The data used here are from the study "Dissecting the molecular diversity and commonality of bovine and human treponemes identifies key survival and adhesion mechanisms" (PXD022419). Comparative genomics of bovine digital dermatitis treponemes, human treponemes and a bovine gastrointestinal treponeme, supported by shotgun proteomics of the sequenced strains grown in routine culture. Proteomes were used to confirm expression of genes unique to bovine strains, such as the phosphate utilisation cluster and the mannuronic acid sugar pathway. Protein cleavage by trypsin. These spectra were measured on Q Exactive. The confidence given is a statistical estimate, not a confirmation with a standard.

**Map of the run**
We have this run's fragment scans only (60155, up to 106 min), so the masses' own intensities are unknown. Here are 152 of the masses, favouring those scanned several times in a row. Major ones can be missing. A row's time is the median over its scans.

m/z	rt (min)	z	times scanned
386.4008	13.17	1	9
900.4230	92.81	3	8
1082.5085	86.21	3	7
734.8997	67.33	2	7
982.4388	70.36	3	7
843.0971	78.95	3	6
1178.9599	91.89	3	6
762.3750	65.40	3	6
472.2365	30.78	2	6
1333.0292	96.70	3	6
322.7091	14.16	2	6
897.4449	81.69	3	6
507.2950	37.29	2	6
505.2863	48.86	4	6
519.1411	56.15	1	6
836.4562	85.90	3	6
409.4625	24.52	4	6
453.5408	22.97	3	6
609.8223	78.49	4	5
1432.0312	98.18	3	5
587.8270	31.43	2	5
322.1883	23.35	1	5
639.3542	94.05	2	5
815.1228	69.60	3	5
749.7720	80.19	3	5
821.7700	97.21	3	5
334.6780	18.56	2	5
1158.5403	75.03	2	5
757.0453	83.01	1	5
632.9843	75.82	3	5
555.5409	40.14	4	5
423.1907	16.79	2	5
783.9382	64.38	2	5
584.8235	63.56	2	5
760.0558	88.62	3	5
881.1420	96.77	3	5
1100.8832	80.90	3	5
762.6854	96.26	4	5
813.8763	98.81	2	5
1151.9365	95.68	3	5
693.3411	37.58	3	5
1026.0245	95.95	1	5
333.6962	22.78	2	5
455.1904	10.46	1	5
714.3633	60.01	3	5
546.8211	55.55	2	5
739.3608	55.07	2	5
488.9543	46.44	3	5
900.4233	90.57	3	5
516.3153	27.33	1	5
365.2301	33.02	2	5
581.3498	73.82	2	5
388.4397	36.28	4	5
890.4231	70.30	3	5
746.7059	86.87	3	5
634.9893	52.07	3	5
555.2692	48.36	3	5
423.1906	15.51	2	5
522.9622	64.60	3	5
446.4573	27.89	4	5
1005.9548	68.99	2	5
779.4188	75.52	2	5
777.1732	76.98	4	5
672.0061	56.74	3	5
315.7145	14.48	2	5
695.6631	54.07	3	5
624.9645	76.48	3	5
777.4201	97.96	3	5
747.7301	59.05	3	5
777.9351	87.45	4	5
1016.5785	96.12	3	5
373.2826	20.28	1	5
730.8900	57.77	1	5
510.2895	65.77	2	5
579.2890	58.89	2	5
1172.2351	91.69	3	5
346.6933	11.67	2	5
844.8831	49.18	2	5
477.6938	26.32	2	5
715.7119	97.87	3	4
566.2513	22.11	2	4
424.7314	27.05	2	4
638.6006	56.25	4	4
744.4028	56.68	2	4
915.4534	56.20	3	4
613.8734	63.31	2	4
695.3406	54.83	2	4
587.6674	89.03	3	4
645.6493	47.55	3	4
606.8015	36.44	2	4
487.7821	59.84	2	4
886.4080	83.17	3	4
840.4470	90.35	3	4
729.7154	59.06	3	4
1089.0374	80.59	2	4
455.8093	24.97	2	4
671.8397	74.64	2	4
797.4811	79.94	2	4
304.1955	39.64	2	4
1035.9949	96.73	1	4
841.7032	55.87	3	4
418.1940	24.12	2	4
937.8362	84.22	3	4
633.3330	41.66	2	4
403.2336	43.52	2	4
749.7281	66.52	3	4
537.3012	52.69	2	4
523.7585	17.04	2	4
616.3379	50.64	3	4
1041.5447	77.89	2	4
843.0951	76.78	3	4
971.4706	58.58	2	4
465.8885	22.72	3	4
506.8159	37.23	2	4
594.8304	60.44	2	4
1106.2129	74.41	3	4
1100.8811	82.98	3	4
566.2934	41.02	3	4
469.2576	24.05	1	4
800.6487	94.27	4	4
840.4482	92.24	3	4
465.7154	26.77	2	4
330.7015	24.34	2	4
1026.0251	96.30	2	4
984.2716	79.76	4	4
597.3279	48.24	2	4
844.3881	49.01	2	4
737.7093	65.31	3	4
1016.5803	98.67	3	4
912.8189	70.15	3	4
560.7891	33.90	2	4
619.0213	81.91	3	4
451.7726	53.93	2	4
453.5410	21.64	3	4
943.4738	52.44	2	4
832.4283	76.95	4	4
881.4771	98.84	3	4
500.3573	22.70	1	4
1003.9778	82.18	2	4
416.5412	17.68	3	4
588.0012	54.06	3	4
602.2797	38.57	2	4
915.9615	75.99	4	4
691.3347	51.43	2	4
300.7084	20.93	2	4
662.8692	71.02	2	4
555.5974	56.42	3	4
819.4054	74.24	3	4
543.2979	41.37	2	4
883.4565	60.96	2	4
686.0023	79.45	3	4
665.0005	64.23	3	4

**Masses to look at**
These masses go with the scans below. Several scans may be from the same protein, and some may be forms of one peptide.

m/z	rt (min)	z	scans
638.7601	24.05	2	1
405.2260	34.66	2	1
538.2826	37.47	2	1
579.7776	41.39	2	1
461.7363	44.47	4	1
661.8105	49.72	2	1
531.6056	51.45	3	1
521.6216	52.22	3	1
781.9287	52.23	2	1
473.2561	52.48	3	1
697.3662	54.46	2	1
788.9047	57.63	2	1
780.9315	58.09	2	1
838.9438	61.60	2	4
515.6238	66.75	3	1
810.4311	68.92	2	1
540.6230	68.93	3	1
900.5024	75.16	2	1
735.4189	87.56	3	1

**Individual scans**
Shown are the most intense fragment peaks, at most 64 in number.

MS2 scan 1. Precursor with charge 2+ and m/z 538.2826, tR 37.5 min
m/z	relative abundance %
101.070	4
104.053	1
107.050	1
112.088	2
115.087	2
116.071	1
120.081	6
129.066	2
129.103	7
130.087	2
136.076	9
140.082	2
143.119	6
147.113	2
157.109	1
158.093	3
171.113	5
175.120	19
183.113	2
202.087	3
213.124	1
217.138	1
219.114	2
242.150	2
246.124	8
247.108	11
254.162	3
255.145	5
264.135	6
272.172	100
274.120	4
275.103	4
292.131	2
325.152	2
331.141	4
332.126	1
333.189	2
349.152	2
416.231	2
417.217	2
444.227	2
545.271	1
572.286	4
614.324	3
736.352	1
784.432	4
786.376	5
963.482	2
Annotation:
- y1, 175.120
- y2, 272.172
- y5, 614.324
- y7, 784.432
- b2, 292.131
- b3, 349.152
- y1-H2O, 157.109
- y1-NH3, 158.093
- y2-H2O, 254.162
- y2-NH3, 255.145
- b2-H2O, 274.120
- b2-NH3, 275.103
- b3-H2O, 331.141
- b3-NH3, 332.126
- b4-H2O, 444.227
- b5-H2O, 572.286
- b7-H2O, 786.376
- a1, 101.070
- a2, 264.135
- internal-GL-CO, 143.119
- internal-GL, 171.113
- internal-LQ, 242.150
- R-NH3 immonium, 112.088
- Y immonium, 136.076
Candidate: QYGLQVDPR
Assignment confidence: firm, 99%
Source protein: ABC transporter ATP-binding protein (yufO, A0A0B7GZ56, Treponema phagedenis)

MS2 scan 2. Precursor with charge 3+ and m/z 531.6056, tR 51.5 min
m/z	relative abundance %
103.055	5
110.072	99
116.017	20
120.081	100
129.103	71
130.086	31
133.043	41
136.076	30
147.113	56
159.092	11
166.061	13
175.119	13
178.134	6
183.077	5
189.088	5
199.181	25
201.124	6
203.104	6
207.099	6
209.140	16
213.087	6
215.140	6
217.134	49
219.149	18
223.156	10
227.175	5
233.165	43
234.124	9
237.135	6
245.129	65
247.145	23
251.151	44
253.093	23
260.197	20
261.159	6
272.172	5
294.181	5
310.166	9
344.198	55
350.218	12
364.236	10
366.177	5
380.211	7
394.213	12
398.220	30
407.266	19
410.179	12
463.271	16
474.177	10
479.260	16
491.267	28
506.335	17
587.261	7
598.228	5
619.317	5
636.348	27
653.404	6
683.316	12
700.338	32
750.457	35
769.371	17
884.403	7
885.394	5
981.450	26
Annotation:
- y1, 147.113
- y2, 260.197
- y3, 407.266
- y4, 506.335
- y5, 653.404
- y6, 750.457
- b2, 227.175
- b3, 364.236
- b4, 479.260
- b6, 683.316
- y1-H2O, 129.103
- y1-NH3, 130.086
- b6-CH4SO, 619.317
- a2, 199.181
- internal-PFV, 344.198
- internal-IHD, 366.177
- internal-FVF, 394.213
- internal-PFVF, 491.267
- H immonium, 110.072
- F immonium, 120.081
- C(cam) immonium, 133.043
Candidate: IIHDM(+15.99)GC(+57.02)PFVFIK
Assignment confidence: firm, 99%
Source protein: pyridoxal kinase (pdxK, A0A0B7GWD6, Treponema phagedenis)

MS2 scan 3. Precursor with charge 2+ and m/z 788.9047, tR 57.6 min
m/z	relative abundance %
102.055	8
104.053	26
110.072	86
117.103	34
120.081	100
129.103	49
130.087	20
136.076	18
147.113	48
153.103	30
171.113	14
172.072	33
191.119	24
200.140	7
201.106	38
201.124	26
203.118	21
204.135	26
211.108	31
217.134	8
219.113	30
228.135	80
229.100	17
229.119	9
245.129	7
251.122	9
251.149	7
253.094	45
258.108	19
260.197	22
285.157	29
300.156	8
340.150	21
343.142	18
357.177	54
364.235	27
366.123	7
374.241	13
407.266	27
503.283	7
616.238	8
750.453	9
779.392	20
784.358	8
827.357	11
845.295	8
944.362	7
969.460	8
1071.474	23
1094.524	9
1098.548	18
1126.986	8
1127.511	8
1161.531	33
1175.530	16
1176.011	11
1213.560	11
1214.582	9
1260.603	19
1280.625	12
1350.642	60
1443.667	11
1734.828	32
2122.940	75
Compared with scan 2, this peptide measures about 16.00 Da lighter. The peaks in common include that scan's b3, y1, y2, y3 and y6.
Annotation:
- y1, 147.113
- y2, 260.197
- y3, 407.266
- y6, 750.453
- y9, 1098.548
- y11, 1350.642
- b3, 364.235
- b7, 827.357
- b9, 1071.474
- y1-H2O, 129.103
- y1-NH3, 130.087
- M immonium, 104.053
- H immonium, 110.072
- F immonium, 120.081
Candidate: IIHDMGC(+57.02)PFVFIK
Assignment confidence: firm, 99%
Source protein: pyridoxal kinase (pdxK, A0A0B7GWD6, Treponema phagedenis)
Probable second peptide in the scan: VQEVAFMPMNASDGPHYGANMKFEEGLGK, 4+, precursor 789.37. Ions: y2 204.135, b2 228.135, b3 357.177, y4 374.241, y5 503.283, y7 779.392, y12 1280.625, y16 1734.828

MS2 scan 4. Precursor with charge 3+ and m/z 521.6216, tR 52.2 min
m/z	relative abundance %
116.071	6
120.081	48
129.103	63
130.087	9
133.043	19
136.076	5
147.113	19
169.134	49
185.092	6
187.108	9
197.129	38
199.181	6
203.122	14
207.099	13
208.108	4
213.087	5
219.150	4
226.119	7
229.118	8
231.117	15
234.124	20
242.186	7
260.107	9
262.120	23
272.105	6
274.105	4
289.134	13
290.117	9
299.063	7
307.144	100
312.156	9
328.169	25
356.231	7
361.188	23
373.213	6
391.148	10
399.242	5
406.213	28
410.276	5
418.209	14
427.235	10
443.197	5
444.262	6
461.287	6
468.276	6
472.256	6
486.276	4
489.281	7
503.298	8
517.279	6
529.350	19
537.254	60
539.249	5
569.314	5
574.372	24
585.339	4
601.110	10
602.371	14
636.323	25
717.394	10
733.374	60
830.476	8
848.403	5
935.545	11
Annotation:
- y1, 147.113
- y2, 307.144
- y3, 406.213
- y4, 537.254
- y5, 636.323
- y6, 733.374
- y7, 848.403
- b2, 242.186
- b3, 356.231
- b4, 503.298
- b5, 602.371
- b7, 830.476
- y1-H2O, 129.103
- y1-NH3, 130.087
- y2-H2O, 289.134
- y2-NH3, 290.117
- b4-NH3, 486.276
- b5-NH3, 585.339
- a5, 574.372
- internal-PV-CO, 169.134
- internal-DP-CO, 185.092
- internal-PV, 197.129
- internal-VM-CO, 203.122
- internal-DP, 213.087
- internal-LD, 229.118
- internal-VM, 231.117
- internal-NF-CO, 234.124
- internal-VC(+57.02), 260.107
- internal-NF, 262.120
- internal-DPV, 312.156
- internal-PVM, 328.169
- internal-NFV, 361.188
- internal-MVC(+57.02), 391.148
- internal-PVMV, 427.235
- internal-DPVM, 443.197
- internal-KNFV, 489.281
- F immonium, 120.081
- C(cam) immonium, 133.043
Candidate: IKNFVLDPVMVC(+57.02)K
Assignment confidence: firm, 99%
Source protein: pyridoxal kinase (pdxK, A0A0B7GWD6, Treponema phagedenis)

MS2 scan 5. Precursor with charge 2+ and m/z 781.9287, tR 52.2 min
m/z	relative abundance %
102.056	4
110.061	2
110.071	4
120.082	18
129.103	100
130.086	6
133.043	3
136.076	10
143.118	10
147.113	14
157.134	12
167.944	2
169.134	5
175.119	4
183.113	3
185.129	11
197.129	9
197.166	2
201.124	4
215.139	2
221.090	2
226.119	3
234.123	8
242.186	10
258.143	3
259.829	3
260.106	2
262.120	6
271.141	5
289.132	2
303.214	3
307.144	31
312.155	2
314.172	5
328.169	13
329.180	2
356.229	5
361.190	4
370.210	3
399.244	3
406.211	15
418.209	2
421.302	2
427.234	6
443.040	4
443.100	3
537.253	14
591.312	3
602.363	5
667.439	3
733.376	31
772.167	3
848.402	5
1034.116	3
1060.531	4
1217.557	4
Same neutral mass as scan 4, at another charge and at about the same time. Shared peaks include scan 4's b3, b5, y1, y2, y3, y4, y6 and y7.
Annotation:
- y1, 147.113
- y2, 307.144
- y3, 406.211
- y4, 537.253
- y6, 733.376
- y7, 848.402
- b2, 242.186
- b3, 356.229
- b5, 602.363
- y1-H2O, 129.103
- y1-NH3, 130.086
- y2-H2O, 289.132
- internal-DPV, 312.155
- internal-PVM, 328.169
- F immonium, 120.082
- C(cam) immonium, 133.043
Candidate: IKNFVLDPVMVC(+57.02)K
Assignment confidence: firm, 99%
Source protein: pyridoxal kinase (pdxK, A0A0B7GWD6, Treponema phagedenis)

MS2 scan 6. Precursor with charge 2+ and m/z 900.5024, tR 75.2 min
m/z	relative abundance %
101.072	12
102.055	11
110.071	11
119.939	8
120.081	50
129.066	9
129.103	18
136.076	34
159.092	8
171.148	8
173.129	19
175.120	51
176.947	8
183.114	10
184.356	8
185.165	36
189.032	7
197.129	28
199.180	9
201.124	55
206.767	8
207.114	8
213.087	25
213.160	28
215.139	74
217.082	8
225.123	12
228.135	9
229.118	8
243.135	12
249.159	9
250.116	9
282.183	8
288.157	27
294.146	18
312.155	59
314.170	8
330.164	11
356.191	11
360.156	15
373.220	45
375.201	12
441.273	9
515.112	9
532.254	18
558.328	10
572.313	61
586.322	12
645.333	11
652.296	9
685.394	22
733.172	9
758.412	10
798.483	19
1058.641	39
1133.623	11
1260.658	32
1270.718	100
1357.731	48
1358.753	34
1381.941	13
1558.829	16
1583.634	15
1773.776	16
Annotation:
- y1, 175.120
- y3, 373.220
- y5, 572.313
- y6, 685.394
- y7, 798.483
- y9, 1058.641
- y11, 1270.718
- y12, 1357.731
- b2, 243.135
- b3, 330.164
- y3-NH3, 356.191
- b2-H2O, 225.123
- b3-H2O, 312.155
- a1, 102.055
- a2, 215.139
- internal-IS-CO, 173.129
- internal-IS-H2O, 183.114
- internal-IS, 201.124
- internal-PD, 213.087
- internal-SLS, 288.157
- internal-PDF, 360.156
- internal-PDFLL, 586.322
- Q immonium, 101.072
- F immonium, 120.081
Candidate: EISLSPDFLLIAQPTR
Assignment confidence: firm, 99%
Source protein: ABC transporter ATP-binding protein (yufO, A0A0B7GZ56, Treponema phagedenis)

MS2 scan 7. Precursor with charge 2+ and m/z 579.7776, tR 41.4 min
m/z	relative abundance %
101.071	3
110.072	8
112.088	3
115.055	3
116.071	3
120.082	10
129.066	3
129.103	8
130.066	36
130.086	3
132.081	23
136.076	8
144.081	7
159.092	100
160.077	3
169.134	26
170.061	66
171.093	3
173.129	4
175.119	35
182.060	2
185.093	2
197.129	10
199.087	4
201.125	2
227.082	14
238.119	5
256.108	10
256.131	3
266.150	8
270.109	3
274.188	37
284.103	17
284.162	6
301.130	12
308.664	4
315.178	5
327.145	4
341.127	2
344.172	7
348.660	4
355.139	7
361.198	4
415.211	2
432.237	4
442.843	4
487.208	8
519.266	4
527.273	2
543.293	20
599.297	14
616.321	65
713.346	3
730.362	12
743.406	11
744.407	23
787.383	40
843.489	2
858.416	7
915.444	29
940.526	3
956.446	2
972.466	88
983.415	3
Annotation:
- y1, 175.119
- y2, 361.198
- y3, 432.237
- y4, 519.266
- y5, 616.321
- y5²⁺, 308.664
- y6, 730.362
- y7, 787.383
- y8, 858.416
- y9, 915.444
- y10, 972.466
- b3, 301.130
- y2-NH3, 344.172
- y3-NH3, 415.211
- y5-NH3, 599.297
- y6-NH3, 713.346
- internal-GA-CO, 101.071
- internal-GA, 129.066
- internal-PS, 185.093
- internal-PSA-H2O, 238.119
- internal-PSA, 256.131
- R-NH3 immonium, 112.088
- W immonium, 159.092
Candidate: WGGAGNPSAWR
Assignment confidence: firm, 99%
Source protein: pyridoxal kinase (pdxK, A0A0B7GWD6, Treponema phagedenis)

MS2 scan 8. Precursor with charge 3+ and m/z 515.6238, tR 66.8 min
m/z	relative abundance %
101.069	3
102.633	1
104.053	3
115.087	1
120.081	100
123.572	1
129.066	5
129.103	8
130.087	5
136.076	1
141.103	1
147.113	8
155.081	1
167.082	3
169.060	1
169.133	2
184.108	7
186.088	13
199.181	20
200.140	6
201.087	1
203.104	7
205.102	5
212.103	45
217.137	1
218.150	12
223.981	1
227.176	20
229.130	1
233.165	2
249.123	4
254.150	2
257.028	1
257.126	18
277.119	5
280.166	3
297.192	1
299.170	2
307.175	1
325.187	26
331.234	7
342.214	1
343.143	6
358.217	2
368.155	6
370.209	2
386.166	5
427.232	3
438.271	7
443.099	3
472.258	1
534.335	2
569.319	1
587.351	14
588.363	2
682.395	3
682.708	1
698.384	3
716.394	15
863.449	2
Annotation:
- y1, 147.113
- y2, 218.150
- y3, 331.234
- y6, 587.351
- y7, 716.394
- b2, 227.176
- b3, 358.217
- b5, 569.319
- b6, 682.395
- y1-H2O, 129.103
- y1-NH3, 130.087
- y2-H2O, 200.140
- y7-H2O, 698.384
- a2, 199.181
- internal-AG, 129.066
- internal-PN-CO, 184.108
- internal-GQ, 186.088
- internal-EA, 201.087
- internal-PN, 212.103
- internal-FE-CO, 249.123
- internal-AGQ, 257.126
- internal-FE, 277.119
- internal-GQI, 299.170
- internal-PNL, 325.187
- internal-MPN, 343.143
- internal-AGQI, 370.209
- internal-EAGQ, 386.166
- internal-PNLF, 472.258
- M immonium, 104.053
- F immonium, 120.081
Candidate: IIMPNLFEAGQIAK
Assignment confidence: firm, 99%
Source protein: pyridoxal kinase (pdxK, A0A0B7GWD6, Treponema phagedenis)

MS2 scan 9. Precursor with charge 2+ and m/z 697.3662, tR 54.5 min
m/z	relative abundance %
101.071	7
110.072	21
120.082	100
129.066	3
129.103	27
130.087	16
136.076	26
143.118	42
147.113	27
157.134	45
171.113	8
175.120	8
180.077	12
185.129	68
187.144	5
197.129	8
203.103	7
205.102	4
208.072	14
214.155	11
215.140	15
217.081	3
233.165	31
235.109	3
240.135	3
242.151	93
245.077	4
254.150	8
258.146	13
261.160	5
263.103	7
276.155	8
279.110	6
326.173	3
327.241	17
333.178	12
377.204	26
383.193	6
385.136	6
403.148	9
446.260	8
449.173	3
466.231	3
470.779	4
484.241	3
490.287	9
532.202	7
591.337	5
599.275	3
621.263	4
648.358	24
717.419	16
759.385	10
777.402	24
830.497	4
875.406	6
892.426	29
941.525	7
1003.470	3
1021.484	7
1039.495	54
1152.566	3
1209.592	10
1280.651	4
Annotation:
- y1, 147.113
- y2, 276.155
- y3, 377.204
- y4, 490.287
- y5, 591.337
- y6, 648.358
- y7, 777.402
- y8, 892.426
- y9, 1039.495
- y10, 1152.566
- y11, 1209.592
- y12, 1280.651
- b2, 185.129
- b3, 242.151
- y1-H2O, 129.103
- y1-NH3, 130.087
- y2-H2O, 258.146
- y7-H2O, 759.385
- y8-NH3, 875.406
- y9-H2O, 1021.484
- a2, 157.134
- a3, 214.155
- internal-AG-CO, 101.071
- internal-AG, 129.066
- internal-GI-CO, 143.118
- internal-GI, 171.113
- internal-TL-CO, 187.144
- internal-TL-H2O, 197.129
- internal-TL, 215.140
- internal-DE-CO, 217.081
- internal-IF-CO, 233.165
- internal-FD-CO, 235.109
- internal-DE, 245.077
- internal-IF, 261.160
- internal-FD, 263.103
- internal-DEGT, 403.148
- F immonium, 120.082
Candidate: IAGIFDEGTLTEK
Assignment confidence: firm, 99%
Source protein: ABC transporter ATP-binding protein (yufO, A0A0B7GZ56, Treponema phagedenis)

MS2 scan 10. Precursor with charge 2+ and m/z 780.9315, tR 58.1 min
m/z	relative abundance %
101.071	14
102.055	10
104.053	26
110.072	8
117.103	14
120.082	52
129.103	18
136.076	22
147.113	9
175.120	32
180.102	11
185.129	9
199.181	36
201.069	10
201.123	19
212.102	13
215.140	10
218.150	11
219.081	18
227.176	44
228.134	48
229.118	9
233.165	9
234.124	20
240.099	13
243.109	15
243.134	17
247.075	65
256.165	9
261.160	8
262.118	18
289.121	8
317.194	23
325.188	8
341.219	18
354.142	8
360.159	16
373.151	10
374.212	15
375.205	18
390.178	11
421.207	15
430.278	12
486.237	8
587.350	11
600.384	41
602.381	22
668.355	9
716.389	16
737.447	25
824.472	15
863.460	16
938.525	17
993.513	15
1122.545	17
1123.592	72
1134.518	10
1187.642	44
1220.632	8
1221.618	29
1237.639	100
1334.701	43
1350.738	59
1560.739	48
Relative to scan 8, this peptide measures about 16.00 Da heavier. The peaks in common include that scan's b2, y1, y2, y6 and y7. Moved by the same mass: scan 8's b3 to 374.212.
Annotation:
- y1, 147.113
- y2, 218.150
- y6, 587.350
- y7, 716.389
- y8, 863.460
- y11, 1187.642
- b2, 227.176
- b3, 374.212
- y1-H2O, 129.103
- y2-NH3, 201.123
- b13-CH4SO, 1350.738
- a2, 199.181
- internal-PNL, 325.188
- internal-NLF, 375.205
- Q immonium, 101.071
- E immonium, 102.055
- M immonium, 104.053
- F immonium, 120.082
Candidate: IIM(+15.99)PNLFEAGQIAK
Assignment confidence: firm, 99%
Source protein: pyridoxal kinase (pdxK, A0A0B7GWD6, Treponema phagedenis)
Probable second peptide in the scan: MDLEQNFIINGQNSHGLIAAR, 3+, precursor 781.06. Ions: y1 175.120, b2 247.075, y3 317.194, b3 360.159, y4 430.278, y6 600.384, y7 737.447, y8 824.472, y11 1123.592, y12 1237.639

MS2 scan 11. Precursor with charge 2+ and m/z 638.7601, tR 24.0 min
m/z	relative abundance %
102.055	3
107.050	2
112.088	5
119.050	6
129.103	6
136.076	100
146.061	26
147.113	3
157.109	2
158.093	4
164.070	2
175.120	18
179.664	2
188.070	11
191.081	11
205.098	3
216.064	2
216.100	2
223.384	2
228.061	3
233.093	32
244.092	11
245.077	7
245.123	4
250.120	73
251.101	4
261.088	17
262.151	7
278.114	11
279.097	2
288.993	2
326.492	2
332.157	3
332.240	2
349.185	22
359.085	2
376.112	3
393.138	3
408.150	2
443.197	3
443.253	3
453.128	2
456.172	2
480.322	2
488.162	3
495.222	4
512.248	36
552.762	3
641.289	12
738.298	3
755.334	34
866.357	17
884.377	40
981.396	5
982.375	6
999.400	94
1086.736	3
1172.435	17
Annotation:
- y1, 175.120
- y2, 262.151
- y3, 349.185
- y4, 512.248
- y5, 641.289
- y6, 755.334
- y7, 884.377
- y8, 999.400
- b2, 278.114
- b3, 393.138
- y1-H2O, 157.109
- y1-NH3, 158.093
- y2-NH3, 245.123
- y3-NH3, 332.157
- y4-NH3, 495.222
- y6-NH3, 738.298
- y7-H2O, 866.357
- y8-H2O, 981.396
- y8-NH3, 982.375
- b2-NH3, 261.088
- b3-NH3, 376.112
- a2, 250.120
- internal-EN-CO, 216.100
- internal-YS-H2O, 233.093
- internal-EN, 244.092
- internal-DE, 245.077
- internal-YS, 251.101
- internal-YD, 279.097
- internal-DENE, 488.162
- E immonium, 102.055
- R-NH3 immonium, 112.088
- Y immonium, 136.076
Candidate: NYDENEYSSR
Assignment confidence: firm, 99%
Source protein: ABC transporter ATP-binding protein (yufO, A0A0B7GZ56, Treponema phagedenis)

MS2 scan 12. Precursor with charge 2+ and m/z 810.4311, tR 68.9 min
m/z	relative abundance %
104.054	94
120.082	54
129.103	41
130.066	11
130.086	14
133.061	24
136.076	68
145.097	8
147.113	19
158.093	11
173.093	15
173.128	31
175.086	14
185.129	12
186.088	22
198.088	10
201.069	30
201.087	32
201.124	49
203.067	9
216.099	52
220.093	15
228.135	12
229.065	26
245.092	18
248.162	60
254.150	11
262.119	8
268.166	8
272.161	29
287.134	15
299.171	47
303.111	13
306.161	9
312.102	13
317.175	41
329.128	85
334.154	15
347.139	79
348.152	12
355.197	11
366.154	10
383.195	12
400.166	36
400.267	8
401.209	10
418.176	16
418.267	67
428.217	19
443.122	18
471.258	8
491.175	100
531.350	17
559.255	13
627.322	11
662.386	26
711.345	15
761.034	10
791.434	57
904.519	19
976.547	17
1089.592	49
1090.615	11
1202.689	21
Annotation:
- y1, 147.113
- y2, 248.162
- y4, 418.267
- y5, 531.350
- y6, 662.386
- y7, 791.434
- y8, 904.519
- y10, 1089.592
- y11, 1202.689
- b3, 347.139
- b4, 418.176
- y1-H2O, 129.103
- y1-NH3, 130.086
- b2-NH3, 229.065
- b3-H2O, 329.128
- b4-H2O, 400.166
- internal-GIT-H2O, 254.150
- internal-GIT, 272.161
- internal-NTA, 287.134
- internal-AIN, 299.171
- internal-NAIE, 428.217
- M immonium, 104.054
Candidate: MNTAINAIEMLGITK
Assignment confidence: firm, 99%
Source protein: ABC transporter ATP-binding protein (yufO, A0A0B7GZ56, Treponema phagedenis)

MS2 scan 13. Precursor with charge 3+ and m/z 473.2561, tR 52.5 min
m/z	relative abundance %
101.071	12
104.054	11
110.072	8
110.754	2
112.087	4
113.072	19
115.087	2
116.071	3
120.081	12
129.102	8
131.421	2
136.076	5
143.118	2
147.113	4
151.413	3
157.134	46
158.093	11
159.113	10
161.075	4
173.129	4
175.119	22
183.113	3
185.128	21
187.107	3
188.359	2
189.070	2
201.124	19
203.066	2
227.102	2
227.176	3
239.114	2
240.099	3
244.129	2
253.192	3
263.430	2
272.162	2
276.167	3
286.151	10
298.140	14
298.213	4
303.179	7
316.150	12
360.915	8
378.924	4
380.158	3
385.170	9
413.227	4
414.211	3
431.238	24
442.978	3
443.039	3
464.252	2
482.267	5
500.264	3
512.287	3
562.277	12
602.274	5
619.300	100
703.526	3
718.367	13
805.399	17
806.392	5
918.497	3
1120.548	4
Annotation:
- y1, 175.119
- y2, 303.179
- y3, 431.238
- y4, 562.277
- y5, 619.300
- y6, 718.367
- y7, 805.399
- y10, 1120.548
- b2, 185.128
- b3, 298.213
- y1-NH3, 158.093
- y2-NH3, 286.151
- y3-H2O, 413.227
- y3-NH3, 414.211
- y5-NH3, 602.274
- b5-H2O, 482.267
- a2, 157.134
- internal-SV-CO, 159.113
- internal-GM-CO, 161.075
- internal-IS-CO, 173.129
- internal-IS-H2O, 183.113
- internal-SV, 187.107
- internal-GM, 189.070
- internal-IS, 201.124
- internal-SD, 203.066
- internal-LI, 227.176
- internal-SVG, 244.129
- internal-ISD-H2O, 298.140
- internal-ISD, 316.150
- Q immonium, 101.071
- M immonium, 104.054
- R-NH3 immonium, 112.087
Candidate: ALISDISVGMQQR
Assignment confidence: firm, 99%
Source protein: ABC transporter ATP-binding protein (yufO, A0A0B7GZ56, Treponema phagedenis)

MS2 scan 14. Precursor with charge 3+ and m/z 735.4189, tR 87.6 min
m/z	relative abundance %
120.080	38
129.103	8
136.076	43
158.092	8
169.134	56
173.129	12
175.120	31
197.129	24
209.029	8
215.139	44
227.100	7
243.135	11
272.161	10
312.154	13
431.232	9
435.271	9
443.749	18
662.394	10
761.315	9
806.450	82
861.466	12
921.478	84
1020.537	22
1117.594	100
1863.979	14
Annotation:
- y1, 175.120
- y3, 435.271
- y5, 662.394
- y7, 806.450
- y8, 921.478
- y9, 1020.537
- y10, 1117.594
- b2, 243.135
- b8, 861.466
- y1-NH3, 158.092
- a2, 215.139
- internal-PV-CO, 169.134
- internal-PV, 197.129
- internal-ITG, 272.161
- internal-PVD, 312.154
- F immonium, 120.080
- Y immonium, 136.076
Candidate: ELIYAITGLLPVDSGNIFLR
Assignment confidence: good, 90%
Source protein: ABC transporter ATP-binding protein (yufO, A0A0B7GZ56, Treponema phagedenis)

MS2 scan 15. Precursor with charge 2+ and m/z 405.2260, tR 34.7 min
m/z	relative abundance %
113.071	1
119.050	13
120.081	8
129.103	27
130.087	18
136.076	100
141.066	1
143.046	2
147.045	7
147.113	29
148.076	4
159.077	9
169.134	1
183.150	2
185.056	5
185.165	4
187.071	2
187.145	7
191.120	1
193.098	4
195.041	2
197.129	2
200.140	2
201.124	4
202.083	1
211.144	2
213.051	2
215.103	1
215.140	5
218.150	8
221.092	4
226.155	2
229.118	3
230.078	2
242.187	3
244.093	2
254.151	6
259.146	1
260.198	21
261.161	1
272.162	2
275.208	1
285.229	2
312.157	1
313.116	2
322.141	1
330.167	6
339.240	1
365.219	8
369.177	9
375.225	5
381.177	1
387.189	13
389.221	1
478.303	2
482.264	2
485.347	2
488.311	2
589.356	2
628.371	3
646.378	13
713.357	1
Annotation:
- y1, 147.113
- y2, 260.198
- y3, 375.225
- y4, 488.311
- y5, 589.356
- y6, 646.378
- b2, 221.092
- b3, 322.141
- y1-H2O, 129.103
- y1-NH3, 130.087
- y2-H2O, 242.187
- y6-H2O, 628.371
- a2, 193.098
- internal-GT-H2O, 141.066
- internal-GT, 159.077
- internal-TL-CO, 187.145
- internal-TL-H2O, 197.129
- internal-LD-CO, 201.124
- internal-TL, 215.140
- internal-LD, 229.118
- internal-GTL-H2O, 254.151
- internal-GTL, 272.162
- internal-TLD-H2O, 312.157
- internal-TLD, 330.167
- internal-GTLD, 387.189
- Y immonium, 136.076
Candidate: YGTLDIK
Assignment confidence: firm, 99%
Source protein: ABC transporter ATP-binding protein (yufO, A0A0B7GZ56, Treponema phagedenis)

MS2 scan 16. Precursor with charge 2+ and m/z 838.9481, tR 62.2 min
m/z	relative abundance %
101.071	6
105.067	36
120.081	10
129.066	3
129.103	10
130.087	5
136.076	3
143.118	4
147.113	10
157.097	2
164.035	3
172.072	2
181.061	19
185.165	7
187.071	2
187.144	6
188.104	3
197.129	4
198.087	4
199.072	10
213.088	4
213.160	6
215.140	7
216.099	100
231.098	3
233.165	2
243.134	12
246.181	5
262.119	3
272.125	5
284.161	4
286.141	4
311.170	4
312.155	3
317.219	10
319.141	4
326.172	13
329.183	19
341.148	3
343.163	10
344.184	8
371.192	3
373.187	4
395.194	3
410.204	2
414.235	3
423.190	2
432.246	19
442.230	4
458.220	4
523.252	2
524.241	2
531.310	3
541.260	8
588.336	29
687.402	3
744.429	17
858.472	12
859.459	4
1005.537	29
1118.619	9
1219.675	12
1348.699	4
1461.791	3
Annotation:
- y1, 147.113
- y2, 246.181
- y3, 317.219
- y4, 432.246
- y5, 531.310
- y6, 588.336
- y7, 687.402
- y8, 744.429
- y9, 858.472
- y10, 1005.537
- y11, 1118.619
- y12, 1219.675
- y13, 1348.699
- y14, 1461.791
- b2, 216.099
- b3, 329.183
- b4, 458.220
- y1-H2O, 129.103
- y1-NH3, 130.087
- y4-H2O, 414.235
- b2-H2O, 198.087
- b2-NH3, 199.072
- b3-H2O, 311.170
- b3-NH3, 312.155
- b5-H2O, 541.260
- a2, 188.104
- internal-GV, 157.097
- internal-NG, 172.072
- internal-DA, 187.071
- internal-TI-CO, 187.144
- internal-TI-H2O, 197.129
- internal-ET-H2O, 213.088
- internal-TI, 215.140
- internal-ET, 231.098
- internal-LE, 243.134
- internal-FN, 262.119
- internal-GVD, 272.125
- internal-VDA, 286.141
- internal-FNG, 319.141
- internal-LET-H2O, 326.172
- internal-GVDA, 343.163
- internal-LET, 344.184
- internal-QLE, 371.192
- Q immonium, 101.071
- F immonium, 120.081
Candidate: SQLETIFNGVGVDAVK
Assignment confidence: firm, 99%
Source protein: pyridoxal kinase (pdxK, A0A0B7GWD6, Treponema phagedenis)

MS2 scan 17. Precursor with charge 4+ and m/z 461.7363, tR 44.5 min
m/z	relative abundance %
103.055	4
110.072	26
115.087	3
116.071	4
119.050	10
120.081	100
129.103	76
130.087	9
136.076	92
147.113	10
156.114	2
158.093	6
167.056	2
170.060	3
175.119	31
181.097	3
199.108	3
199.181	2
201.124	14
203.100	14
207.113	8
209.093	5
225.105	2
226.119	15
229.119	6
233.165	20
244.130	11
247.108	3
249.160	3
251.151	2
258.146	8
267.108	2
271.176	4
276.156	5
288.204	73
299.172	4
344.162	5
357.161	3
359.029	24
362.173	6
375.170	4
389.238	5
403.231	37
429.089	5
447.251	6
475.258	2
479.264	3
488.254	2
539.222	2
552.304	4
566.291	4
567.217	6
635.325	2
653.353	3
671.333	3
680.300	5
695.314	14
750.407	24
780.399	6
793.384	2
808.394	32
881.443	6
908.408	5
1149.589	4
Annotation:
- y1, 175.119
- y2, 288.204
- y3, 403.231
- y4, 566.291
- b6, 671.333
- b7, 808.394
- b10, 1149.589
- y1-NH3, 158.093
- y2-NH3, 271.176
- a7, 780.399
- internal-HLID, 479.264
- H immonium, 110.072
- Y immonium, 136.076
Candidate: IKDNAEHLIDEYDIR
Assignment confidence: firm, 98%
Source protein: ABC transporter ATP-binding protein (yufO, A0A0B7GZ56, Treponema phagedenis)
Probable second peptide in the scan: FIDKMPTYLEK, 3+, precursor 462.25. Ions: y1 147.113, y2 276.156, y3 389.238, y4 552.304, b5 635.325, y5 653.353, y6 750.407, y7 881.443

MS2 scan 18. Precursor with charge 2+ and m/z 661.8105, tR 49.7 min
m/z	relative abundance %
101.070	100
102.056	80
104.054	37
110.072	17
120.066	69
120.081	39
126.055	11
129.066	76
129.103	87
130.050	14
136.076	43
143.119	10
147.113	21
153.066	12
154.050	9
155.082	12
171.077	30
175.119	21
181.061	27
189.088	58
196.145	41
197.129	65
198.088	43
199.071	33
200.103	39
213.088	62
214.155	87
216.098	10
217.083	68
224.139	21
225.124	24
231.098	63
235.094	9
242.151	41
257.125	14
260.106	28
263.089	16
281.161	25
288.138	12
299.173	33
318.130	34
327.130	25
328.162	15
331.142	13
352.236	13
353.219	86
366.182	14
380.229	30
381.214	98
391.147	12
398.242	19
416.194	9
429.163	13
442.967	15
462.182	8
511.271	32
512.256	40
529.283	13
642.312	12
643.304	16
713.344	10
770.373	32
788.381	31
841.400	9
Annotation:
- y1, 120.066
- b2, 242.151
- b3, 299.173
- b4, 398.242
- b5, 529.283
- b8, 788.381
- y1-H2O, 102.056
- y2-H2O, 231.098
- y3-H2O, 318.130
- b2-H2O, 224.139
- b2-NH3, 225.124
- b3-H2O, 281.161
- b4-H2O, 380.229
- b4-NH3, 381.214
- b5-H2O, 511.271
- b5-NH3, 512.256
- b6-H2O, 642.312
- b7-H2O, 713.344
- b8-H2O, 770.373
- a1, 101.070
- a2, 214.155
- internal-AG, 129.066
- internal-SE-CO, 189.088
- internal-QS-H2O, 198.088
- internal-SE-H2O, 199.071
- internal-AQ, 200.103
- internal-QS, 216.098
- internal-SE, 217.083
- internal-MM-CO, 235.094
- internal-GAQ, 257.125
- internal-MAG, 260.106
- internal-MM, 263.089
- internal-GVM, 288.138
- internal-AGAQ, 328.162
- internal-MAGA, 331.142
- internal-MMAG, 391.147
- M immonium, 104.054
Candidate: QIGVMMAGAQSET
Assignment confidence: firm, 99%
Source protein: ABC transporter ATP-binding protein (yufO, A0A0B7GZ56, Treponema phagedenis)

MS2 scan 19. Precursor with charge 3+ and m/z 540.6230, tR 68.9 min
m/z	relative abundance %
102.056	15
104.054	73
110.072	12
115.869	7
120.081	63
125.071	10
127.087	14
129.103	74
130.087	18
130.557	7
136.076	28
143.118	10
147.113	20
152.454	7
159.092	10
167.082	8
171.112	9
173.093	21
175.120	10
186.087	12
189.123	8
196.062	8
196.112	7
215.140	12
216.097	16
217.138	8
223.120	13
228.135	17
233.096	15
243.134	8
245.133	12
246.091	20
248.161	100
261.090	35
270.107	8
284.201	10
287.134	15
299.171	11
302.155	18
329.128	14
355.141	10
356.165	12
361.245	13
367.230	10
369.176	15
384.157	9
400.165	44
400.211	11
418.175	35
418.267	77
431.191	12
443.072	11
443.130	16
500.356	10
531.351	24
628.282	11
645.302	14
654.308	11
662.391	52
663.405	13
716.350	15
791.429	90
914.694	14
The same neutral mass as scan 12, at another charge and at about the same time. Recurring here: scan 12's b4, y1, y2, y4, y5, y6 and y7.
Annotation:
- y1, 147.113
- y2, 248.161
- y3, 361.245
- y4, 418.267
- y5, 531.351
- y6, 662.391
- y7, 791.429
- b2, 246.091
- b4, 418.175
- b6, 645.302
- y1-H2O, 129.103
- y1-NH3, 130.087
- b3-H2O, 329.128
- b4-H2O, 400.165
- b6-NH3, 628.282
- internal-LG-CO, 143.118
- internal-LG, 171.112
- internal-TA, 173.093
- internal-NA, 186.087
- internal-IT, 215.140
- internal-NT, 216.097
- internal-ML-CO, 217.138
- internal-IN, 228.135
- internal-EM-CO, 233.096
- internal-IE, 243.134
- internal-ML, 245.133
- internal-EM, 261.090
- internal-NTA, 287.134
- internal-AIN, 299.171
- internal-MLG, 302.155
- E immonium, 102.056
- M immonium, 104.054
Candidate: MNTAINAIEMLGITK
Assignment confidence: firm, 99%
Source protein: ABC transporter ATP-binding protein (yufO, A0A0B7GZ56, Treponema phagedenis)

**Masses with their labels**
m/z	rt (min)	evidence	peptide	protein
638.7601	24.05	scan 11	NYDENEYSSR	yufO
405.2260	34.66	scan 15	YGTLDIK	yufO
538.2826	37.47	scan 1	QYGLQVDPR	yufO
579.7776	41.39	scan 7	WGGAGNPSAWR	pdxK
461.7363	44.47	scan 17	IKDNAEHLIDEYDIR	yufO
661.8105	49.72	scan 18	QIGVMMAGAQSET	yufO
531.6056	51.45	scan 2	IIHDM(+15.99)GC(+57.02)PFVFIK	pdxK
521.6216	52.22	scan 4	IKNFVLDPVMVC(+57.02)K	pdxK
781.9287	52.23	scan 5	IKNFVLDPVMVC(+57.02)K	pdxK
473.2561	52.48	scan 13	ALISDISVGMQQR	yufO
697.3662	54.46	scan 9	IAGIFDEGTLTEK	yufO
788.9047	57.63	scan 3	IIHDMGC(+57.02)PFVFIK	pdxK
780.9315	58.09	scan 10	IIM(+15.99)PNLFEAGQIAK	pdxK
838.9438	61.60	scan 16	SQLETIFNGVGVDAVK	pdxK
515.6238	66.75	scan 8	IIMPNLFEAGQIAK	pdxK
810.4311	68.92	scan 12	MNTAINAIEMLGITK	yufO
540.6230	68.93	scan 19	MNTAINAIEMLGITK	yufO
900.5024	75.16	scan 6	EISLSPDFLLIAQPTR	yufO
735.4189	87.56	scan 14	ELIYAITGLLPVDSGNIFLR	yufO

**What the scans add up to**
- Scans 1, 6, 9, 11, 12, 13, 14, 15, 17, 18 and 19: 10 peptides of ABC transporter ATP-binding protein (yufO, A0A0B7GZ56, Treponema phagedenis). These scans cover residues 1-15, 113-119, 131-152, 302-321, 364-373, 382-396, 422-437 and 486-511 of its 511 residues.
- Scans 2, 3, 4, 5, 7, 8, 10 and 16: 5 peptides of pyridoxal kinase (pdxK, A0A0B7GWD6, Treponema phagedenis). These scans cover residues 62-77, 99-111, 135-148, 164-176 and 255-265 of its 269 residues.